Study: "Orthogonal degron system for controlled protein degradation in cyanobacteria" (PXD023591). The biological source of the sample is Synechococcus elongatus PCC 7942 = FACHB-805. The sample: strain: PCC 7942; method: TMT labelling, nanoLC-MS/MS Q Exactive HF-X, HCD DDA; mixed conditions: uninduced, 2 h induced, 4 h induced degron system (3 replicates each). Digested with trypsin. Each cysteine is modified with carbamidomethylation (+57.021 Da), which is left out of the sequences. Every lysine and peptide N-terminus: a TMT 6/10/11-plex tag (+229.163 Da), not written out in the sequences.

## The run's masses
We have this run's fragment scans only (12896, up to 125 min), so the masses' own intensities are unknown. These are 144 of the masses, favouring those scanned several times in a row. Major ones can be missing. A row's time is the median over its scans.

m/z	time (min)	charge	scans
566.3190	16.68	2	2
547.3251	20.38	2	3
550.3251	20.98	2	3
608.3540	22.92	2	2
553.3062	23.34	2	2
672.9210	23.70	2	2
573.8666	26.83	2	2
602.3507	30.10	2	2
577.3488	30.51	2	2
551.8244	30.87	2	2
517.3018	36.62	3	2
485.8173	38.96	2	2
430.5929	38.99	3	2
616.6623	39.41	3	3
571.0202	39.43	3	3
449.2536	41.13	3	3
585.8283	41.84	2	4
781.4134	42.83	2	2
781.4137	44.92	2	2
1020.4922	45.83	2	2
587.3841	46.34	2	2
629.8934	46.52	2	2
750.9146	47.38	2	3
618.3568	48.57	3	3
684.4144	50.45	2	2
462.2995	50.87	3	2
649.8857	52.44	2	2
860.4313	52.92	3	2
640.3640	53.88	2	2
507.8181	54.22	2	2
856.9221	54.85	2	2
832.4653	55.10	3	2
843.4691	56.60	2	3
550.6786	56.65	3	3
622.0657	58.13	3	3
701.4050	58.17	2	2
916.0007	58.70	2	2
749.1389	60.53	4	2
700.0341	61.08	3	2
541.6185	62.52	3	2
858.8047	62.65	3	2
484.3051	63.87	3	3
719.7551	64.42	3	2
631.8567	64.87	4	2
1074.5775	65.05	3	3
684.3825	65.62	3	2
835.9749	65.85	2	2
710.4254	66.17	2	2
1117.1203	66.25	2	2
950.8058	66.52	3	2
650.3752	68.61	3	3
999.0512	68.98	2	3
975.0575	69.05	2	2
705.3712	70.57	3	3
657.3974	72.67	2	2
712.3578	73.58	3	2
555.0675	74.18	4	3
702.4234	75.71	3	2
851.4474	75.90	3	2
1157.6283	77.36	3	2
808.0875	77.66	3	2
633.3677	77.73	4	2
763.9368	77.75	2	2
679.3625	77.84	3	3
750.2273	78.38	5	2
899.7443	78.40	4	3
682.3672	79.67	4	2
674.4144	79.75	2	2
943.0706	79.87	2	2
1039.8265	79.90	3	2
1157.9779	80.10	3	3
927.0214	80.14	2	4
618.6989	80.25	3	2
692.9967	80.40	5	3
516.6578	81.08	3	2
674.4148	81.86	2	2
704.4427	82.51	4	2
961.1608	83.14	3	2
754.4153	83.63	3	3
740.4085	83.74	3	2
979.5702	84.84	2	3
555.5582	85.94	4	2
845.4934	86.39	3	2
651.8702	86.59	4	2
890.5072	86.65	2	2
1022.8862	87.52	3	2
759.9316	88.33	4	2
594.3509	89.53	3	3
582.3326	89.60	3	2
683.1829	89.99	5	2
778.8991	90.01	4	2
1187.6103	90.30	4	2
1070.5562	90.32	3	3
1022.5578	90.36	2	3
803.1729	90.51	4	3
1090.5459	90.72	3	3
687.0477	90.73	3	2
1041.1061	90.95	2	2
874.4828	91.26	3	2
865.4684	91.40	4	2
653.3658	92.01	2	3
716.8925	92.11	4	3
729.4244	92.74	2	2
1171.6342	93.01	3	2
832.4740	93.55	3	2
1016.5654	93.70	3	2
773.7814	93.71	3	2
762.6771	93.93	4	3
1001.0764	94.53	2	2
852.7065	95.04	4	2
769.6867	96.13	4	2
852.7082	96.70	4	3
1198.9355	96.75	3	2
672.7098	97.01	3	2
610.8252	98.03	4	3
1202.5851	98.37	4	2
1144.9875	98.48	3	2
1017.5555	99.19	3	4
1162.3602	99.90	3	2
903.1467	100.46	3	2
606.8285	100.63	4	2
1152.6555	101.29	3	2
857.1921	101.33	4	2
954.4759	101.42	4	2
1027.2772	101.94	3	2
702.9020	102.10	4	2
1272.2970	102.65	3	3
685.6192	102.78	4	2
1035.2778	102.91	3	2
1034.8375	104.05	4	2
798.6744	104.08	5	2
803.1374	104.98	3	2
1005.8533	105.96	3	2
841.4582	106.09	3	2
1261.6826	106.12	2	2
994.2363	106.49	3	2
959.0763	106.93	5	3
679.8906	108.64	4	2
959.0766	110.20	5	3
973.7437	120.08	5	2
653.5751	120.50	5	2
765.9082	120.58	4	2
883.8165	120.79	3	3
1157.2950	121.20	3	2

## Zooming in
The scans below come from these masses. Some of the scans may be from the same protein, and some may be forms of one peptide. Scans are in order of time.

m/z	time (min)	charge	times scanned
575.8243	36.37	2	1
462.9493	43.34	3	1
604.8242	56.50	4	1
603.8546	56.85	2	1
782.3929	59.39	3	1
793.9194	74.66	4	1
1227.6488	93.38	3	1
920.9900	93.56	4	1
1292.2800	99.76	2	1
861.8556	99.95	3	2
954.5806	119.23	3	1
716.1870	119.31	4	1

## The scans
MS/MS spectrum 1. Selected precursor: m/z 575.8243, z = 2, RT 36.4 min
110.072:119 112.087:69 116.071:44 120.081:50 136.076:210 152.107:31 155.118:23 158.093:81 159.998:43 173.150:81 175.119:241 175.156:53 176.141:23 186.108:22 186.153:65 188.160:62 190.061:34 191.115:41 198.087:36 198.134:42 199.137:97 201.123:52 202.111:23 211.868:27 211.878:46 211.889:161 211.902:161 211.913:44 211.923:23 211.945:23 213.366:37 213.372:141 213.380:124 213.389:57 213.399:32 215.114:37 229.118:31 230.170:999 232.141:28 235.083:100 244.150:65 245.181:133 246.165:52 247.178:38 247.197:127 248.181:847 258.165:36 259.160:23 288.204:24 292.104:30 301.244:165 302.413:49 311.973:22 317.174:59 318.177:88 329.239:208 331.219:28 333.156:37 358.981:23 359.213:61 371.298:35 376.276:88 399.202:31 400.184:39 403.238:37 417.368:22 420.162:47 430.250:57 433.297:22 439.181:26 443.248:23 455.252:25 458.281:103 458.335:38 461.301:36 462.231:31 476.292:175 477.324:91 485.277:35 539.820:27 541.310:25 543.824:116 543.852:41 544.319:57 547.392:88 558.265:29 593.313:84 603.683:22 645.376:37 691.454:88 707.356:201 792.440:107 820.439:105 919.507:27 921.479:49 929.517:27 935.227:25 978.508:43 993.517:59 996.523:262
Identified fragments:
230.170: tag ion
175.119: y1
136.076: Y immonium
707.356: b4
792.440: y7
820.439: b5
593.313: b3
158.093: y1-17
112.087: R-17 immonium
359.213: b1
430.250: b2
215.114: y2-17
232.141: y2
331.219: a1
919.507: b6
541.310: y5-17
Peptide call: EAYNLVGR
How sure: high
Protein: Argininosuccinate lyase (argH, Q8GIS1)

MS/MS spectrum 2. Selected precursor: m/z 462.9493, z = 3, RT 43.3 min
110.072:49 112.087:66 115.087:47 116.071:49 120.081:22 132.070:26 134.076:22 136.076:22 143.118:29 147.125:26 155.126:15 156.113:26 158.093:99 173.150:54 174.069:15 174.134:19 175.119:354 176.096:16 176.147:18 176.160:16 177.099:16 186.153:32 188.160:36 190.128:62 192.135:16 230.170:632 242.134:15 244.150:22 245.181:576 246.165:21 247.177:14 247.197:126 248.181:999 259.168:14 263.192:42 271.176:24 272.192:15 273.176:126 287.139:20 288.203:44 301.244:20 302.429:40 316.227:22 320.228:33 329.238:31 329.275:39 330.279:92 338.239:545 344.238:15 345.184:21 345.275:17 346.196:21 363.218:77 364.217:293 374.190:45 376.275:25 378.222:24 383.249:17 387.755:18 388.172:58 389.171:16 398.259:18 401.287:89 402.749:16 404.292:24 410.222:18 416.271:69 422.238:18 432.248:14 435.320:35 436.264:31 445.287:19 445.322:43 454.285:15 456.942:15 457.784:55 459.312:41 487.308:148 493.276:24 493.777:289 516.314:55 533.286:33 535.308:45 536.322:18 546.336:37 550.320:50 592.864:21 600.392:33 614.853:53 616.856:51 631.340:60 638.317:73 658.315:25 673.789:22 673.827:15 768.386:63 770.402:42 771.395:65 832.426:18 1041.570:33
Identified fragments:
230.170: tag ion
175.119: y1
493.777: b7^2
487.308: b3
158.093: y1-17
401.287: y3
416.271: b2
112.087: R-17 immonium
631.340: y5
516.314: y4
550.320: b8^2
288.203: y2
459.312: a3
600.392: b4
1041.570: y9-17
436.264: b6^2
329.238: b1
271.176: y2-17
301.244: a1
398.259: b2-18
456.942: precursor-18^3
Peptide call: VSAIRDDLIR
How sure: high
Protein: Transcriptional regulator, GntR family (Synpcc7942_0090, Q31S47)

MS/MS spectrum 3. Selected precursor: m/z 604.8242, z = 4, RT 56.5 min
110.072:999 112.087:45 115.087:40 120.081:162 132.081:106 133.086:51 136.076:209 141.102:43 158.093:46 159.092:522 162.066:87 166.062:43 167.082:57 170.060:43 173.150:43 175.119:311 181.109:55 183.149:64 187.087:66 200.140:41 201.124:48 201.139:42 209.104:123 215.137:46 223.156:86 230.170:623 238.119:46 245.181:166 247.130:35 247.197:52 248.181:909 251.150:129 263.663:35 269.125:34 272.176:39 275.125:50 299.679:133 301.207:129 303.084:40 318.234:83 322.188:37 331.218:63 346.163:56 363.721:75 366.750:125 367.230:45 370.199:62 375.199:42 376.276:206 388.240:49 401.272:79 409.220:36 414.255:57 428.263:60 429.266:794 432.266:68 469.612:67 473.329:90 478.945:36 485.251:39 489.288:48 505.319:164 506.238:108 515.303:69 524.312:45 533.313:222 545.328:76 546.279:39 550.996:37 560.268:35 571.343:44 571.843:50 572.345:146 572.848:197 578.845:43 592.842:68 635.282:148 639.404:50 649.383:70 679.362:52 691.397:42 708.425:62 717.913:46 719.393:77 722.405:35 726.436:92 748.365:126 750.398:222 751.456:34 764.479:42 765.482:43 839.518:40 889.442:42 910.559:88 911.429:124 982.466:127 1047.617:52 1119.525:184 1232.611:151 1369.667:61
Identified fragments:
110.072: H immonium
429.266: b2
230.170: tag ion
175.119: y1
136.076: Y immonium
1119.525: y9
1232.611: y10
635.282: y5
301.207: b1
982.466: y8
748.365: y6
911.429: y7
506.238: y4
726.436: b5
910.559: b7
401.272: a2
649.383: b10^2
515.303: b8-18^2
592.842: b9^2
708.425: b5-18
1369.667: y11
346.163: internal-AHH
1047.617: b8
639.404: b4
717.913: b11^2
158.093: y1-17
112.087: R-17 immonium
524.312: b8^2
889.442: y15^2
375.199: y3
839.518: b6
485.251: internal-LHAY
322.188: internal-LAH
478.945: b11^3
409.220: internal-SLAH
560.268: y9^2
Peptide call: AQPLSLAHHLHAYLEMAER
How sure: high
Protein: Argininosuccinate lyase (argH, Q8GIS1)

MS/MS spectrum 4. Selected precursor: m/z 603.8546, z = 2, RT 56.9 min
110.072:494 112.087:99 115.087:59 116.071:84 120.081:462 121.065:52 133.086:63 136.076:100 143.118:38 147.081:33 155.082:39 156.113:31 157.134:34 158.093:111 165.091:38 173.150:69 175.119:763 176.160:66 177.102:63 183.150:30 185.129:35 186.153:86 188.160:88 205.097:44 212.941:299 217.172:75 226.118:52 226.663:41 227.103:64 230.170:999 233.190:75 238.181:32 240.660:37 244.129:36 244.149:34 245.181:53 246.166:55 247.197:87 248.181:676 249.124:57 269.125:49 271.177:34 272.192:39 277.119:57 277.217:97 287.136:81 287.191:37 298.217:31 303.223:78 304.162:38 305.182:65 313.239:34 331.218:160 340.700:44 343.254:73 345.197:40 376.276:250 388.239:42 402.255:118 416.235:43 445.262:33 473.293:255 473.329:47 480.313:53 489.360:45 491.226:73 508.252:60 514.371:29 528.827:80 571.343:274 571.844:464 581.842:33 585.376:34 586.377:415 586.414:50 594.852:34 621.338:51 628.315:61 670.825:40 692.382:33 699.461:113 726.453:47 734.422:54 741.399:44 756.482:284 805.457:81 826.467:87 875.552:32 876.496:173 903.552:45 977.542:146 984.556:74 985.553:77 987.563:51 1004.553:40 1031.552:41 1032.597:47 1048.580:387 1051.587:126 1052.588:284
Identified fragments:
230.170: tag ion
175.119: y1
120.081: F immonium
586.377: b4
756.482: b6
473.293: b3
876.496: y8
331.218: b1
402.255: b2
699.461: b5
158.093: y1-17
112.087: R-17 immonium
287.136: y2-17
805.457: y7
303.223: a1
491.226: y4-17
508.252: y4
734.422: y6
621.338: y5
1032.597: b8
903.552: b7
304.162: y2
594.852: precursor-18^2
875.552: a7
Peptide call: TAALLGFER
How sure: high
Protein: Argininosuccinate lyase (argH, Q8GIS1)

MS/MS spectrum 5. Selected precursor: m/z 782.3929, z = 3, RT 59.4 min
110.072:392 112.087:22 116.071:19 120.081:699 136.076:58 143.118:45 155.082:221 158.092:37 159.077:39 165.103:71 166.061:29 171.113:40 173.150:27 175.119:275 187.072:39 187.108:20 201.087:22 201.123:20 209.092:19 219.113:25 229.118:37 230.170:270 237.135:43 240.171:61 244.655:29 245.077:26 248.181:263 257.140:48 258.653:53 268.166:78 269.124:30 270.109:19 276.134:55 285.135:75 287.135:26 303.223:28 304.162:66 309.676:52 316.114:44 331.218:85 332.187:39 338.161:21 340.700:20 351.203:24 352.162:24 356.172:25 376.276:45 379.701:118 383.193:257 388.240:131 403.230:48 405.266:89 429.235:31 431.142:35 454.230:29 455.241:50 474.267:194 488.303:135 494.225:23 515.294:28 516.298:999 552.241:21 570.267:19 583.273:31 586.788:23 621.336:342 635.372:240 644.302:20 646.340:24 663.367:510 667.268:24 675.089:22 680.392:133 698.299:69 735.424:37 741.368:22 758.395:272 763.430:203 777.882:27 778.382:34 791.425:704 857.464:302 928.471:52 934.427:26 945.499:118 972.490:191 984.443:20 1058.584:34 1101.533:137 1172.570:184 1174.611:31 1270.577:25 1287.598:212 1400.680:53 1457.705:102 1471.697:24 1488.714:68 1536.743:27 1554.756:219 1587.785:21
Identified fragments:
516.298: b3
791.425: b5
120.081: F immonium
663.367: b4
110.072: H immonium
621.336: y5
857.464: y7
175.119: y1
758.395: y6
230.170: tag ion
383.193: internal-PGLD
635.372: a4
155.082: internal-PG
1554.756: y14
1287.598: y11
763.430: a5
474.267: y4
972.490: y8
1172.570: y10
1101.533: y9
488.303: a3
388.240: b2
945.499: b7
379.701: y6^2
1457.705: y13
331.218: b1
268.166: internal-PGL
285.135: internal-HF
1488.714: b12
304.162: y2
276.134: internal-QF
1400.680: y12
928.471: b7-17
455.241: internal-VHFA
257.140: internal-HF-28
403.230: y3
143.118: internal-GL-28
316.114: internal-DAE
237.135: internal-VH
171.113: internal-GL
159.077: internal-DA-28
187.072: internal-DA
229.118: internal-LD
158.092: y1-17
431.142: internal-DAED
778.382: y14^2 isotope
1058.584: b8
583.273: internal-PGLDAE
429.235: y7^2
454.230: internal-PGLDA
303.223: a1
1536.743: y14-18
777.882: y14^2
287.135: y2-17
245.077: internal-ED
356.172: internal-HFA
1270.577: y11-17
219.113: internal-FA
352.162: internal-DVH
646.340: b4-17
1471.697: b12-17
586.788: y10^2
112.087: R-17 immonium
201.087: internal-AE
741.368: y6-17
1587.785: b13
644.302: y11^2
201.123: internal-LD-28
Peptide call: TGQFQPGLDAEDVHFAVER
How sure: high
Protein: Argininosuccinate lyase (argH, Q8GIS1)

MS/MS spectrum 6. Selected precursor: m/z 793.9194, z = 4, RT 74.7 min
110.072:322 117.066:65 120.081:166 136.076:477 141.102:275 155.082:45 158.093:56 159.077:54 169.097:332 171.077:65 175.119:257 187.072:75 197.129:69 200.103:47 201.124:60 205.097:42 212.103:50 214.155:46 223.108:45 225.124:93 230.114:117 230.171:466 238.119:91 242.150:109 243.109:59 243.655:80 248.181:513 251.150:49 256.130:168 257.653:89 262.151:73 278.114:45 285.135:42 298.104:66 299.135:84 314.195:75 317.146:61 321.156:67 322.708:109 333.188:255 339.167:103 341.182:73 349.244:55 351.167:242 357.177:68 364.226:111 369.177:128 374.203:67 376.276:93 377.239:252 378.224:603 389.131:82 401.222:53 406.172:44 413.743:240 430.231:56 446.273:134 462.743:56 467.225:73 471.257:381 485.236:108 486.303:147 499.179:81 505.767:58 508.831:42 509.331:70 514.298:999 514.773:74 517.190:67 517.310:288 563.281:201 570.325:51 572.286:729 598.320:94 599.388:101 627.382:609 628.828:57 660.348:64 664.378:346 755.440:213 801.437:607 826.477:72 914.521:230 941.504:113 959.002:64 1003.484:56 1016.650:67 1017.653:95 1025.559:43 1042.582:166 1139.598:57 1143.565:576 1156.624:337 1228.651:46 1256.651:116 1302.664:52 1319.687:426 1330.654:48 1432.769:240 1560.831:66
Identified fragments:
514.298: b2
572.286: b8^2
627.382: b3
801.437: y7
378.224: b4^2
1143.565: b8
136.076: Y immonium
230.171: tag ion
1319.687: y11
471.257: b6^2
664.378: y6
1156.624: y10
169.097: internal-PA
110.072: H immonium
517.310: y5
141.102: internal-PA-28
175.119: y1
333.188: y3
377.239: b1
1432.769: y12
413.743: b5^2
914.521: y8
755.440: b4
563.281: b8-18^2
256.130: internal-PAS
1042.582: y9
120.081: F immonium
486.303: a2
446.273: y4
230.114: internal-TQ
1256.651: b9
941.504: b6
242.150: internal-IQ
485.236: internal-PASTQ
599.388: a3
598.320: internal-PASTQL
238.119: internal-PAS-18
257.653: b2^2
299.135: internal-STQ-18
389.131: internal-ADSD
187.072: internal-AD
314.195: b3^2
514.773: b7^2
262.151: y2
826.477: b5
357.177: internal-PAST
1560.831: y13
959.002: y17^2
660.348: y11^2
317.146: internal-STQ
243.109: internal-NQ
505.767: b7-18^2
628.828: b9^2
1139.598: y10-17
462.743: b6-17^2
158.093: y1-17
430.231: internal-STQL
349.244: a1
159.077: internal-AS
401.222: y7^2
1302.664: y11-17
212.103: internal-TQ-18
251.150: internal-HI
200.103: internal-QA
1228.651: a9
214.155: internal-IQ-28
278.114: internal-YN
406.172: internal-YNQ
1025.559: y9-17
285.135: internal-HF
Peptide call: FHIQADSDIPASTQLYNQIHFAIASR
How sure: high
Protein: Transcriptional regulator, GntR family (Synpcc7942_0090, Q31S47)

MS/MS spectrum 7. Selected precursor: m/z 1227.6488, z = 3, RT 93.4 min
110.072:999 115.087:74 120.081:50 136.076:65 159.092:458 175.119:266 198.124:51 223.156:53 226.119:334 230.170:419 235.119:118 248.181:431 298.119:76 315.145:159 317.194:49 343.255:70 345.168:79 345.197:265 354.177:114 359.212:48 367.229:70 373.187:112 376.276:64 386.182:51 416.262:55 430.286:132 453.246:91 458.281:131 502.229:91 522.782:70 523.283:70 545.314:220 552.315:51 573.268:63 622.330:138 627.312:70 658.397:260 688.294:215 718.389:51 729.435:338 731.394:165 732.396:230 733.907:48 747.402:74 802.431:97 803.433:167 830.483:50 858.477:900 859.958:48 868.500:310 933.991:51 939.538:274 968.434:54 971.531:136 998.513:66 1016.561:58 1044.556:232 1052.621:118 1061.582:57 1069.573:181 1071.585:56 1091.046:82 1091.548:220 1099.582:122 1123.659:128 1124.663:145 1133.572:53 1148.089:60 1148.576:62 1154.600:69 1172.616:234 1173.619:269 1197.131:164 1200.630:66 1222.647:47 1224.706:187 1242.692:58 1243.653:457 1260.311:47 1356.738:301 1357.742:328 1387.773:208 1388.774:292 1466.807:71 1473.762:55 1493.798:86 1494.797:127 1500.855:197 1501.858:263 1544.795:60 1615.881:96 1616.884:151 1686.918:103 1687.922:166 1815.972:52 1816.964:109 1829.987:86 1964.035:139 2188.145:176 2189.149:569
Identified fragments:
110.072: H immonium
858.477: b6
159.092: W immonium
1243.653: b9
230.170: tag ion
729.435: b5
226.119: internal-PQ
1357.742: b10 isotope
868.500: y8
1356.738: b10
1388.774: y13 isotope
939.538: y9
1173.619: b8 isotope
175.119: y1
345.197: b1
1501.858: y14 isotope
658.397: b4
1172.616: b8
1044.556: b7
545.314: b3
688.294: internal-PQFEAD
1387.773: y13
1500.855: y14
1224.706: y12
2188.145: y20
1687.922: y16 isotope
315.145: internal-WQ
1616.884: y15 isotope
1124.663: y11 isotope
430.286: a2
458.281: b2
1123.659: y11
1494.797: b11 isotope
235.119: internal-HP
1052.621: y10
354.177: internal-PQQ
373.187: internal-PQF
1816.964: y17 isotope
1686.918: y16
1615.881: y15
502.229: internal-PQFE
453.246: internal-PQQV
1493.798: b11
1091.046: b17^2
747.402: b11^2
1154.600: b8-18
136.076: Y immonium
573.268: internal-PQFEA
1016.561: a7
416.262: y4
1815.972: y17
552.315: internal-PQQVV
198.124: internal-PQ-28
386.182: internal-WQA
120.081: F immonium
830.483: a6
317.194: y3
859.958: b13^2
Peptide call: DLSLAEWQALHPQFEADIYTAIAPQQVVAAR
How sure: high
Protein: Argininosuccinate lyase (argH, Q8GIS1)

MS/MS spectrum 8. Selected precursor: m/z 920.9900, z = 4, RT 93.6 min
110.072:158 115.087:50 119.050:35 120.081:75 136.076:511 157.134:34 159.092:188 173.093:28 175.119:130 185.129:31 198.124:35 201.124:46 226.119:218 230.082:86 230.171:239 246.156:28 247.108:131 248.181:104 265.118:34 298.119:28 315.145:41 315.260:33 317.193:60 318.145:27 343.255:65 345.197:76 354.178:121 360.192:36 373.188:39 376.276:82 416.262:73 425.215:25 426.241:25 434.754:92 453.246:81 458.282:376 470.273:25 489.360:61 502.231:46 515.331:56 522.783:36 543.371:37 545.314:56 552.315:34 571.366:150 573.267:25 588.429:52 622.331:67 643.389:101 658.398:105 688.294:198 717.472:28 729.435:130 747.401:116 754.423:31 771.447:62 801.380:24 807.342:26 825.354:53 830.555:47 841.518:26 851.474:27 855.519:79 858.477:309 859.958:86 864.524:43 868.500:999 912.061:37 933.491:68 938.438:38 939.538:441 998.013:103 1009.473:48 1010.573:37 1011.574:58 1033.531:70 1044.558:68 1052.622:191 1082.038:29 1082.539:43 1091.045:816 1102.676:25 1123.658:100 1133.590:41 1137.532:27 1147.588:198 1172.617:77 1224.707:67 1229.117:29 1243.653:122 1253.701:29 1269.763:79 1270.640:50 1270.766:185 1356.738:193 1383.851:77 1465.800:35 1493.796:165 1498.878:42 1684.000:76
Same neutral mass as scan 7, at another charge and at about the same time. Recurring here: scan 7's y1, y3, y4, y8, y9, y10, y11 and y12.
Identified fragments:
868.500: y8
1091.045: b17^2
136.076: Y immonium
939.538: y9
458.282: b2
858.477: b6
230.171: tag ion
226.119: internal-PQ
1147.588: b18^2
688.294: internal-PQFEAD
1356.738: b10
1052.622: y10
159.092: W immonium
1493.796: b11
110.072: H immonium
247.108: internal-YT-18
729.435: b5
175.119: y1
1243.653: b9
354.178: internal-PQQ
747.401: b11^2
658.398: b4
998.013: b15^2
643.389: y6
1123.658: y11
434.754: y8^2
859.958: b13^2
453.246: internal-PQQV
1172.617: b8
345.197: b1
120.081: F immonium
416.262: y4
1033.531: b16^2
933.491: b14^2
1044.558: b7
1224.707: y12
771.447: y7
317.193: y3
515.331: y5
545.314: b3
1270.640: b20-18^2
201.124: internal-LS
502.231: internal-PQFE
1082.539: b17-17^2
315.145: internal-WQ
373.188: internal-PQF
1465.800: a11
198.124: internal-PQ-28
265.118: internal-YT
552.315: internal-PQQVV
157.134: internal-LA-28
185.129: internal-LA
754.423: y7-17
1082.038: b17-18^2
1229.117: b19^2
246.156: y2
173.093: internal-TA
851.474: y8-17
573.267: internal-PQFEA
470.273: y9^2
426.241: y8-17^2
425.215: internal-APQQ
Peptide call: DLSLAEWQALHPQFEADIYTAIAPQQVVAAR
How sure: high
Protein: Argininosuccinate lyase (argH, Q8GIS1)
Further peaks fit a co-eluting peptide: LDLPAGVDIEVKL (2+), giving y2 489.360, b3 571.366, y3 588.429, y4 717.472, y5 830.555, b8 1010.573, y10 1269.763

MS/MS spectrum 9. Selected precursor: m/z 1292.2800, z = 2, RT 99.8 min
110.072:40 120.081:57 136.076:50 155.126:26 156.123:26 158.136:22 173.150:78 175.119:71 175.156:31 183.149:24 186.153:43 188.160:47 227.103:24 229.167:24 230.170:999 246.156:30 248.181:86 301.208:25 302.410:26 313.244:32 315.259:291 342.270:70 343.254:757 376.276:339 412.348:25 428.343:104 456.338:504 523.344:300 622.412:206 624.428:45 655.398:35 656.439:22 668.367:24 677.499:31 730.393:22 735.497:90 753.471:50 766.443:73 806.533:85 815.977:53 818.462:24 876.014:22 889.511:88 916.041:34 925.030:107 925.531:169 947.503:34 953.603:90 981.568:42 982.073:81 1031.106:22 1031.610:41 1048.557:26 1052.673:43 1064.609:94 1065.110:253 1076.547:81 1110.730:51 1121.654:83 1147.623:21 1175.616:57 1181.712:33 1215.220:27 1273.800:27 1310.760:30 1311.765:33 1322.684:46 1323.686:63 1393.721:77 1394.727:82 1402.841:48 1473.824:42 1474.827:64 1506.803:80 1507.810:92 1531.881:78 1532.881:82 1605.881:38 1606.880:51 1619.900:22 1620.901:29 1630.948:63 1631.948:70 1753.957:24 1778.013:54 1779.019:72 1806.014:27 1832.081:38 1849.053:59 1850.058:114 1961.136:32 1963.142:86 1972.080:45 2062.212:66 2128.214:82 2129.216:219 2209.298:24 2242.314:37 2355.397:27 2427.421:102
Identified fragments: none
Peptide call: no confident match

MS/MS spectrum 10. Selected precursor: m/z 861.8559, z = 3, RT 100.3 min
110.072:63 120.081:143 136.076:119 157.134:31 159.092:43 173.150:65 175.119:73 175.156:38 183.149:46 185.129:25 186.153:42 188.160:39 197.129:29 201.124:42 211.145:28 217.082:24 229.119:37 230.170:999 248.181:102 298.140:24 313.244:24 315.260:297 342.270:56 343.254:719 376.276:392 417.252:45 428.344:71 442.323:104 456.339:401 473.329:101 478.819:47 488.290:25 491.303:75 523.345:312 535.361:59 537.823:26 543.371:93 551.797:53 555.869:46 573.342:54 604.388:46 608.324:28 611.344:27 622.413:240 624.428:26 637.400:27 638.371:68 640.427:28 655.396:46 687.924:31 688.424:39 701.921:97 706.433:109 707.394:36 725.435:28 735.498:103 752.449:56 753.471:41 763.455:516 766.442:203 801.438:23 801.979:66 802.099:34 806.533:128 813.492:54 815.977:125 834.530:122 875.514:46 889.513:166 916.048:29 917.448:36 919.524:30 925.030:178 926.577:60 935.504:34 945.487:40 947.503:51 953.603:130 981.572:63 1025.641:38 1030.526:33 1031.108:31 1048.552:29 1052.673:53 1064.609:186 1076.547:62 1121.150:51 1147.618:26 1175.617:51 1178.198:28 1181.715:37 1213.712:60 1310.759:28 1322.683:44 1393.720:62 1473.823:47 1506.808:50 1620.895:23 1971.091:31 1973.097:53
Identified fragments: none
Peptide call: unassigned

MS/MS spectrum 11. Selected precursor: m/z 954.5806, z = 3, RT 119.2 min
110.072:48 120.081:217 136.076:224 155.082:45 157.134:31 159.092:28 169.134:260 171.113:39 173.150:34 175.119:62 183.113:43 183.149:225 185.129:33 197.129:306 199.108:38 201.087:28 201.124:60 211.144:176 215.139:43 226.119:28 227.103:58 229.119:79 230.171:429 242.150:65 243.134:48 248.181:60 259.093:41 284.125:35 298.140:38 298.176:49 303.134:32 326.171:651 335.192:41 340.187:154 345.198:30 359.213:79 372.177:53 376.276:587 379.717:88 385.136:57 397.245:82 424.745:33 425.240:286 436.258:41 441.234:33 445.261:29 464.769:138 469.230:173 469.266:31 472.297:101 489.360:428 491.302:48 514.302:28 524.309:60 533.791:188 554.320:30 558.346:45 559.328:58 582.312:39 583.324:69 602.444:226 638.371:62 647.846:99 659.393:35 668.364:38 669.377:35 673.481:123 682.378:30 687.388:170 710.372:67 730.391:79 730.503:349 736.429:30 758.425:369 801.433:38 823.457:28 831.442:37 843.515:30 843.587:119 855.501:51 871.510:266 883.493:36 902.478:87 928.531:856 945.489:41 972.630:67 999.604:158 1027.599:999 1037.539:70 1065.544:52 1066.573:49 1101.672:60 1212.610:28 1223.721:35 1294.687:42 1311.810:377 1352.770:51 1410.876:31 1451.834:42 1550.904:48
Identified fragments:
1027.599: b8
928.531: b7
326.171: internal-PVE
376.276: y1
230.171: tag ion
489.360: y2
1311.810: y10
758.425: b5
730.503: y5
197.129: internal-VP
425.240: internal-VPVE
871.510: b6
169.134: internal-VP-28
602.444: y3
183.149: internal-PL-28
211.144: internal-PL
469.230: internal-PLEE
687.388: b4
999.604: a8
340.187: internal-PLE
673.481: y4
843.587: y6
472.297: b2
229.119: internal-VE
359.213: b1
972.630: y7
242.150: internal-ALG
201.124: internal-LS
1101.672: y8
524.309: internal-PVEVV
559.328: b3
372.177: internal-LEE
1352.770: b11
1550.904: b13
243.134: internal-LE
183.113: internal-LS-18
215.139: internal-LE-28
1451.834: b12
259.093: internal-EE
171.113: internal-LG
582.312: internal-PLEEL
669.377: b4-18
1223.721: b10
659.393: a4
185.129: internal-AL
157.134: internal-AL-28
1410.876: y11
843.515: a6
Peptide call: ELSQALGVPVEVVPLEELGAILK
How sure: fairly high
Protein: Transcriptional regulator, GntR family (Synpcc7942_0090, Q31S47)

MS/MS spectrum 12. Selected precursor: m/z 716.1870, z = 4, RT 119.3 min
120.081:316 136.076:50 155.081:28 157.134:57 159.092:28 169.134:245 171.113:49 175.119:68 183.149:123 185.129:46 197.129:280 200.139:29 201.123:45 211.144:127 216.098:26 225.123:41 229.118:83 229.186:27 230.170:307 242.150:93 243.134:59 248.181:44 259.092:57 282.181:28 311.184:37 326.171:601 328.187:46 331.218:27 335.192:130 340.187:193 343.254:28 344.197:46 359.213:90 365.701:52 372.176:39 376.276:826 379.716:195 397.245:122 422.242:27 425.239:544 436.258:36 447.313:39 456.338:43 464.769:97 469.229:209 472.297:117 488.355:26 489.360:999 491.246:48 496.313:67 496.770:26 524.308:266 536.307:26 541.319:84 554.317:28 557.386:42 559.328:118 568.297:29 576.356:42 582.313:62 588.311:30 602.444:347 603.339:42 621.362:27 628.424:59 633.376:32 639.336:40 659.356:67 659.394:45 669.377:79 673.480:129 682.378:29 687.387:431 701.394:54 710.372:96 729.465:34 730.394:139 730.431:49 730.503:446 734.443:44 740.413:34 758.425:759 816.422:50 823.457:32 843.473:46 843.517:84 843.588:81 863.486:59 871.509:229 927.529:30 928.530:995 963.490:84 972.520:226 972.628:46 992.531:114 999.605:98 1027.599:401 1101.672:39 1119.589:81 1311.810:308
The same neutral mass as scan 11, at another charge and at about the same time. Recurring here: scan 11's y2, y3, y4, y5, y6, y7, y8 and y10.
Identified fragments:
489.360: y2
928.530: b7
376.276: y1
758.425: b5
326.171: internal-PVE
425.239: internal-VPVE
730.503: y5
687.387: b4
1027.599: b8
602.444: y3
1311.810: y10
230.170: tag ion
197.129: internal-VP
524.308: internal-PVEVV
169.134: internal-VP-28
871.509: b6
469.229: internal-PLEE
340.187: internal-PLE
673.480: y4
211.144: internal-PL
183.149: internal-PL-28
559.328: b3
472.297: b2
999.605: a8
242.150: internal-ALG
359.213: b1
843.517: a6
541.319: b3-18
229.118: internal-VE
843.588: y6
669.377: b4-18
582.313: internal-PLEEL
243.134: internal-LE
259.092: internal-EE
157.134: internal-AL-28
171.113: internal-LG
730.431: a5
185.129: internal-AL
328.187: internal-VEV
972.628: y7
659.394: a4
201.123: internal-LS
225.123: internal-LE-18
639.336: internal-PLEELG
1101.672: y8
372.176: internal-LEE
740.413: b5-18
331.218: a1
621.362: internal-PVEVVP
216.098: internal-SQ
Peptide call: ELSQALGVPVEVVPLEELGAILK
How sure: fairly high
Protein: Transcriptional regulator, GntR family (Synpcc7942_0090, Q31S47)

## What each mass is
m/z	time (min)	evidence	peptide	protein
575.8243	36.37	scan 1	EAYNLVGR	argH
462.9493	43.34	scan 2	VSAIRDDLIR	Transcriptional regulator, GntR family (Q31S47)
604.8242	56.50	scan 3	AQPLSLAHHLHAYLEMAER	argH
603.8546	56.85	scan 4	TAALLGFER	argH
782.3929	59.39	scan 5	TGQFQPGLDAEDVHFAVER	argH
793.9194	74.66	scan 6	FHIQADSDIPASTQLYNQIHFAIASR	Transcriptional regulator, GntR family (Q31S47)
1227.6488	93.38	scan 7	DLSLAEWQALHPQFEADIYTAIAPQQVVAAR	argH
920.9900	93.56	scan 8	DLSLAEWQALHPQFEADIYTAIAPQQVVAAR	argH
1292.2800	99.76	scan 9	not assigned	-
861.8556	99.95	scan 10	not assigned	-
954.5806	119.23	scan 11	ELSQALGVPVEVVPLEELGAILK	Transcriptional regulator, GntR family (Q31S47)
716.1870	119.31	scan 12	ELSQALGVPVEVVPLEELGAILK	Transcriptional regulator, GntR family (Q31S47)

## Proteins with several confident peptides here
- Scans 1, 3, 4, 5, 7 and 8: 5 peptides of Argininosuccinate lyase (argH, Q8GIS1). These scans cover residues 77-95, 165-183, 217-225, 389-396 and 410-440 of its 466 residues.
- Scans 2, 6, 11 and 12: 3 peptides of Transcriptional regulator, GntR family (Synpcc7942_0090, Q31S47). These scans cover residues 4-29, 156-178 and 292-301 of its 327 residues.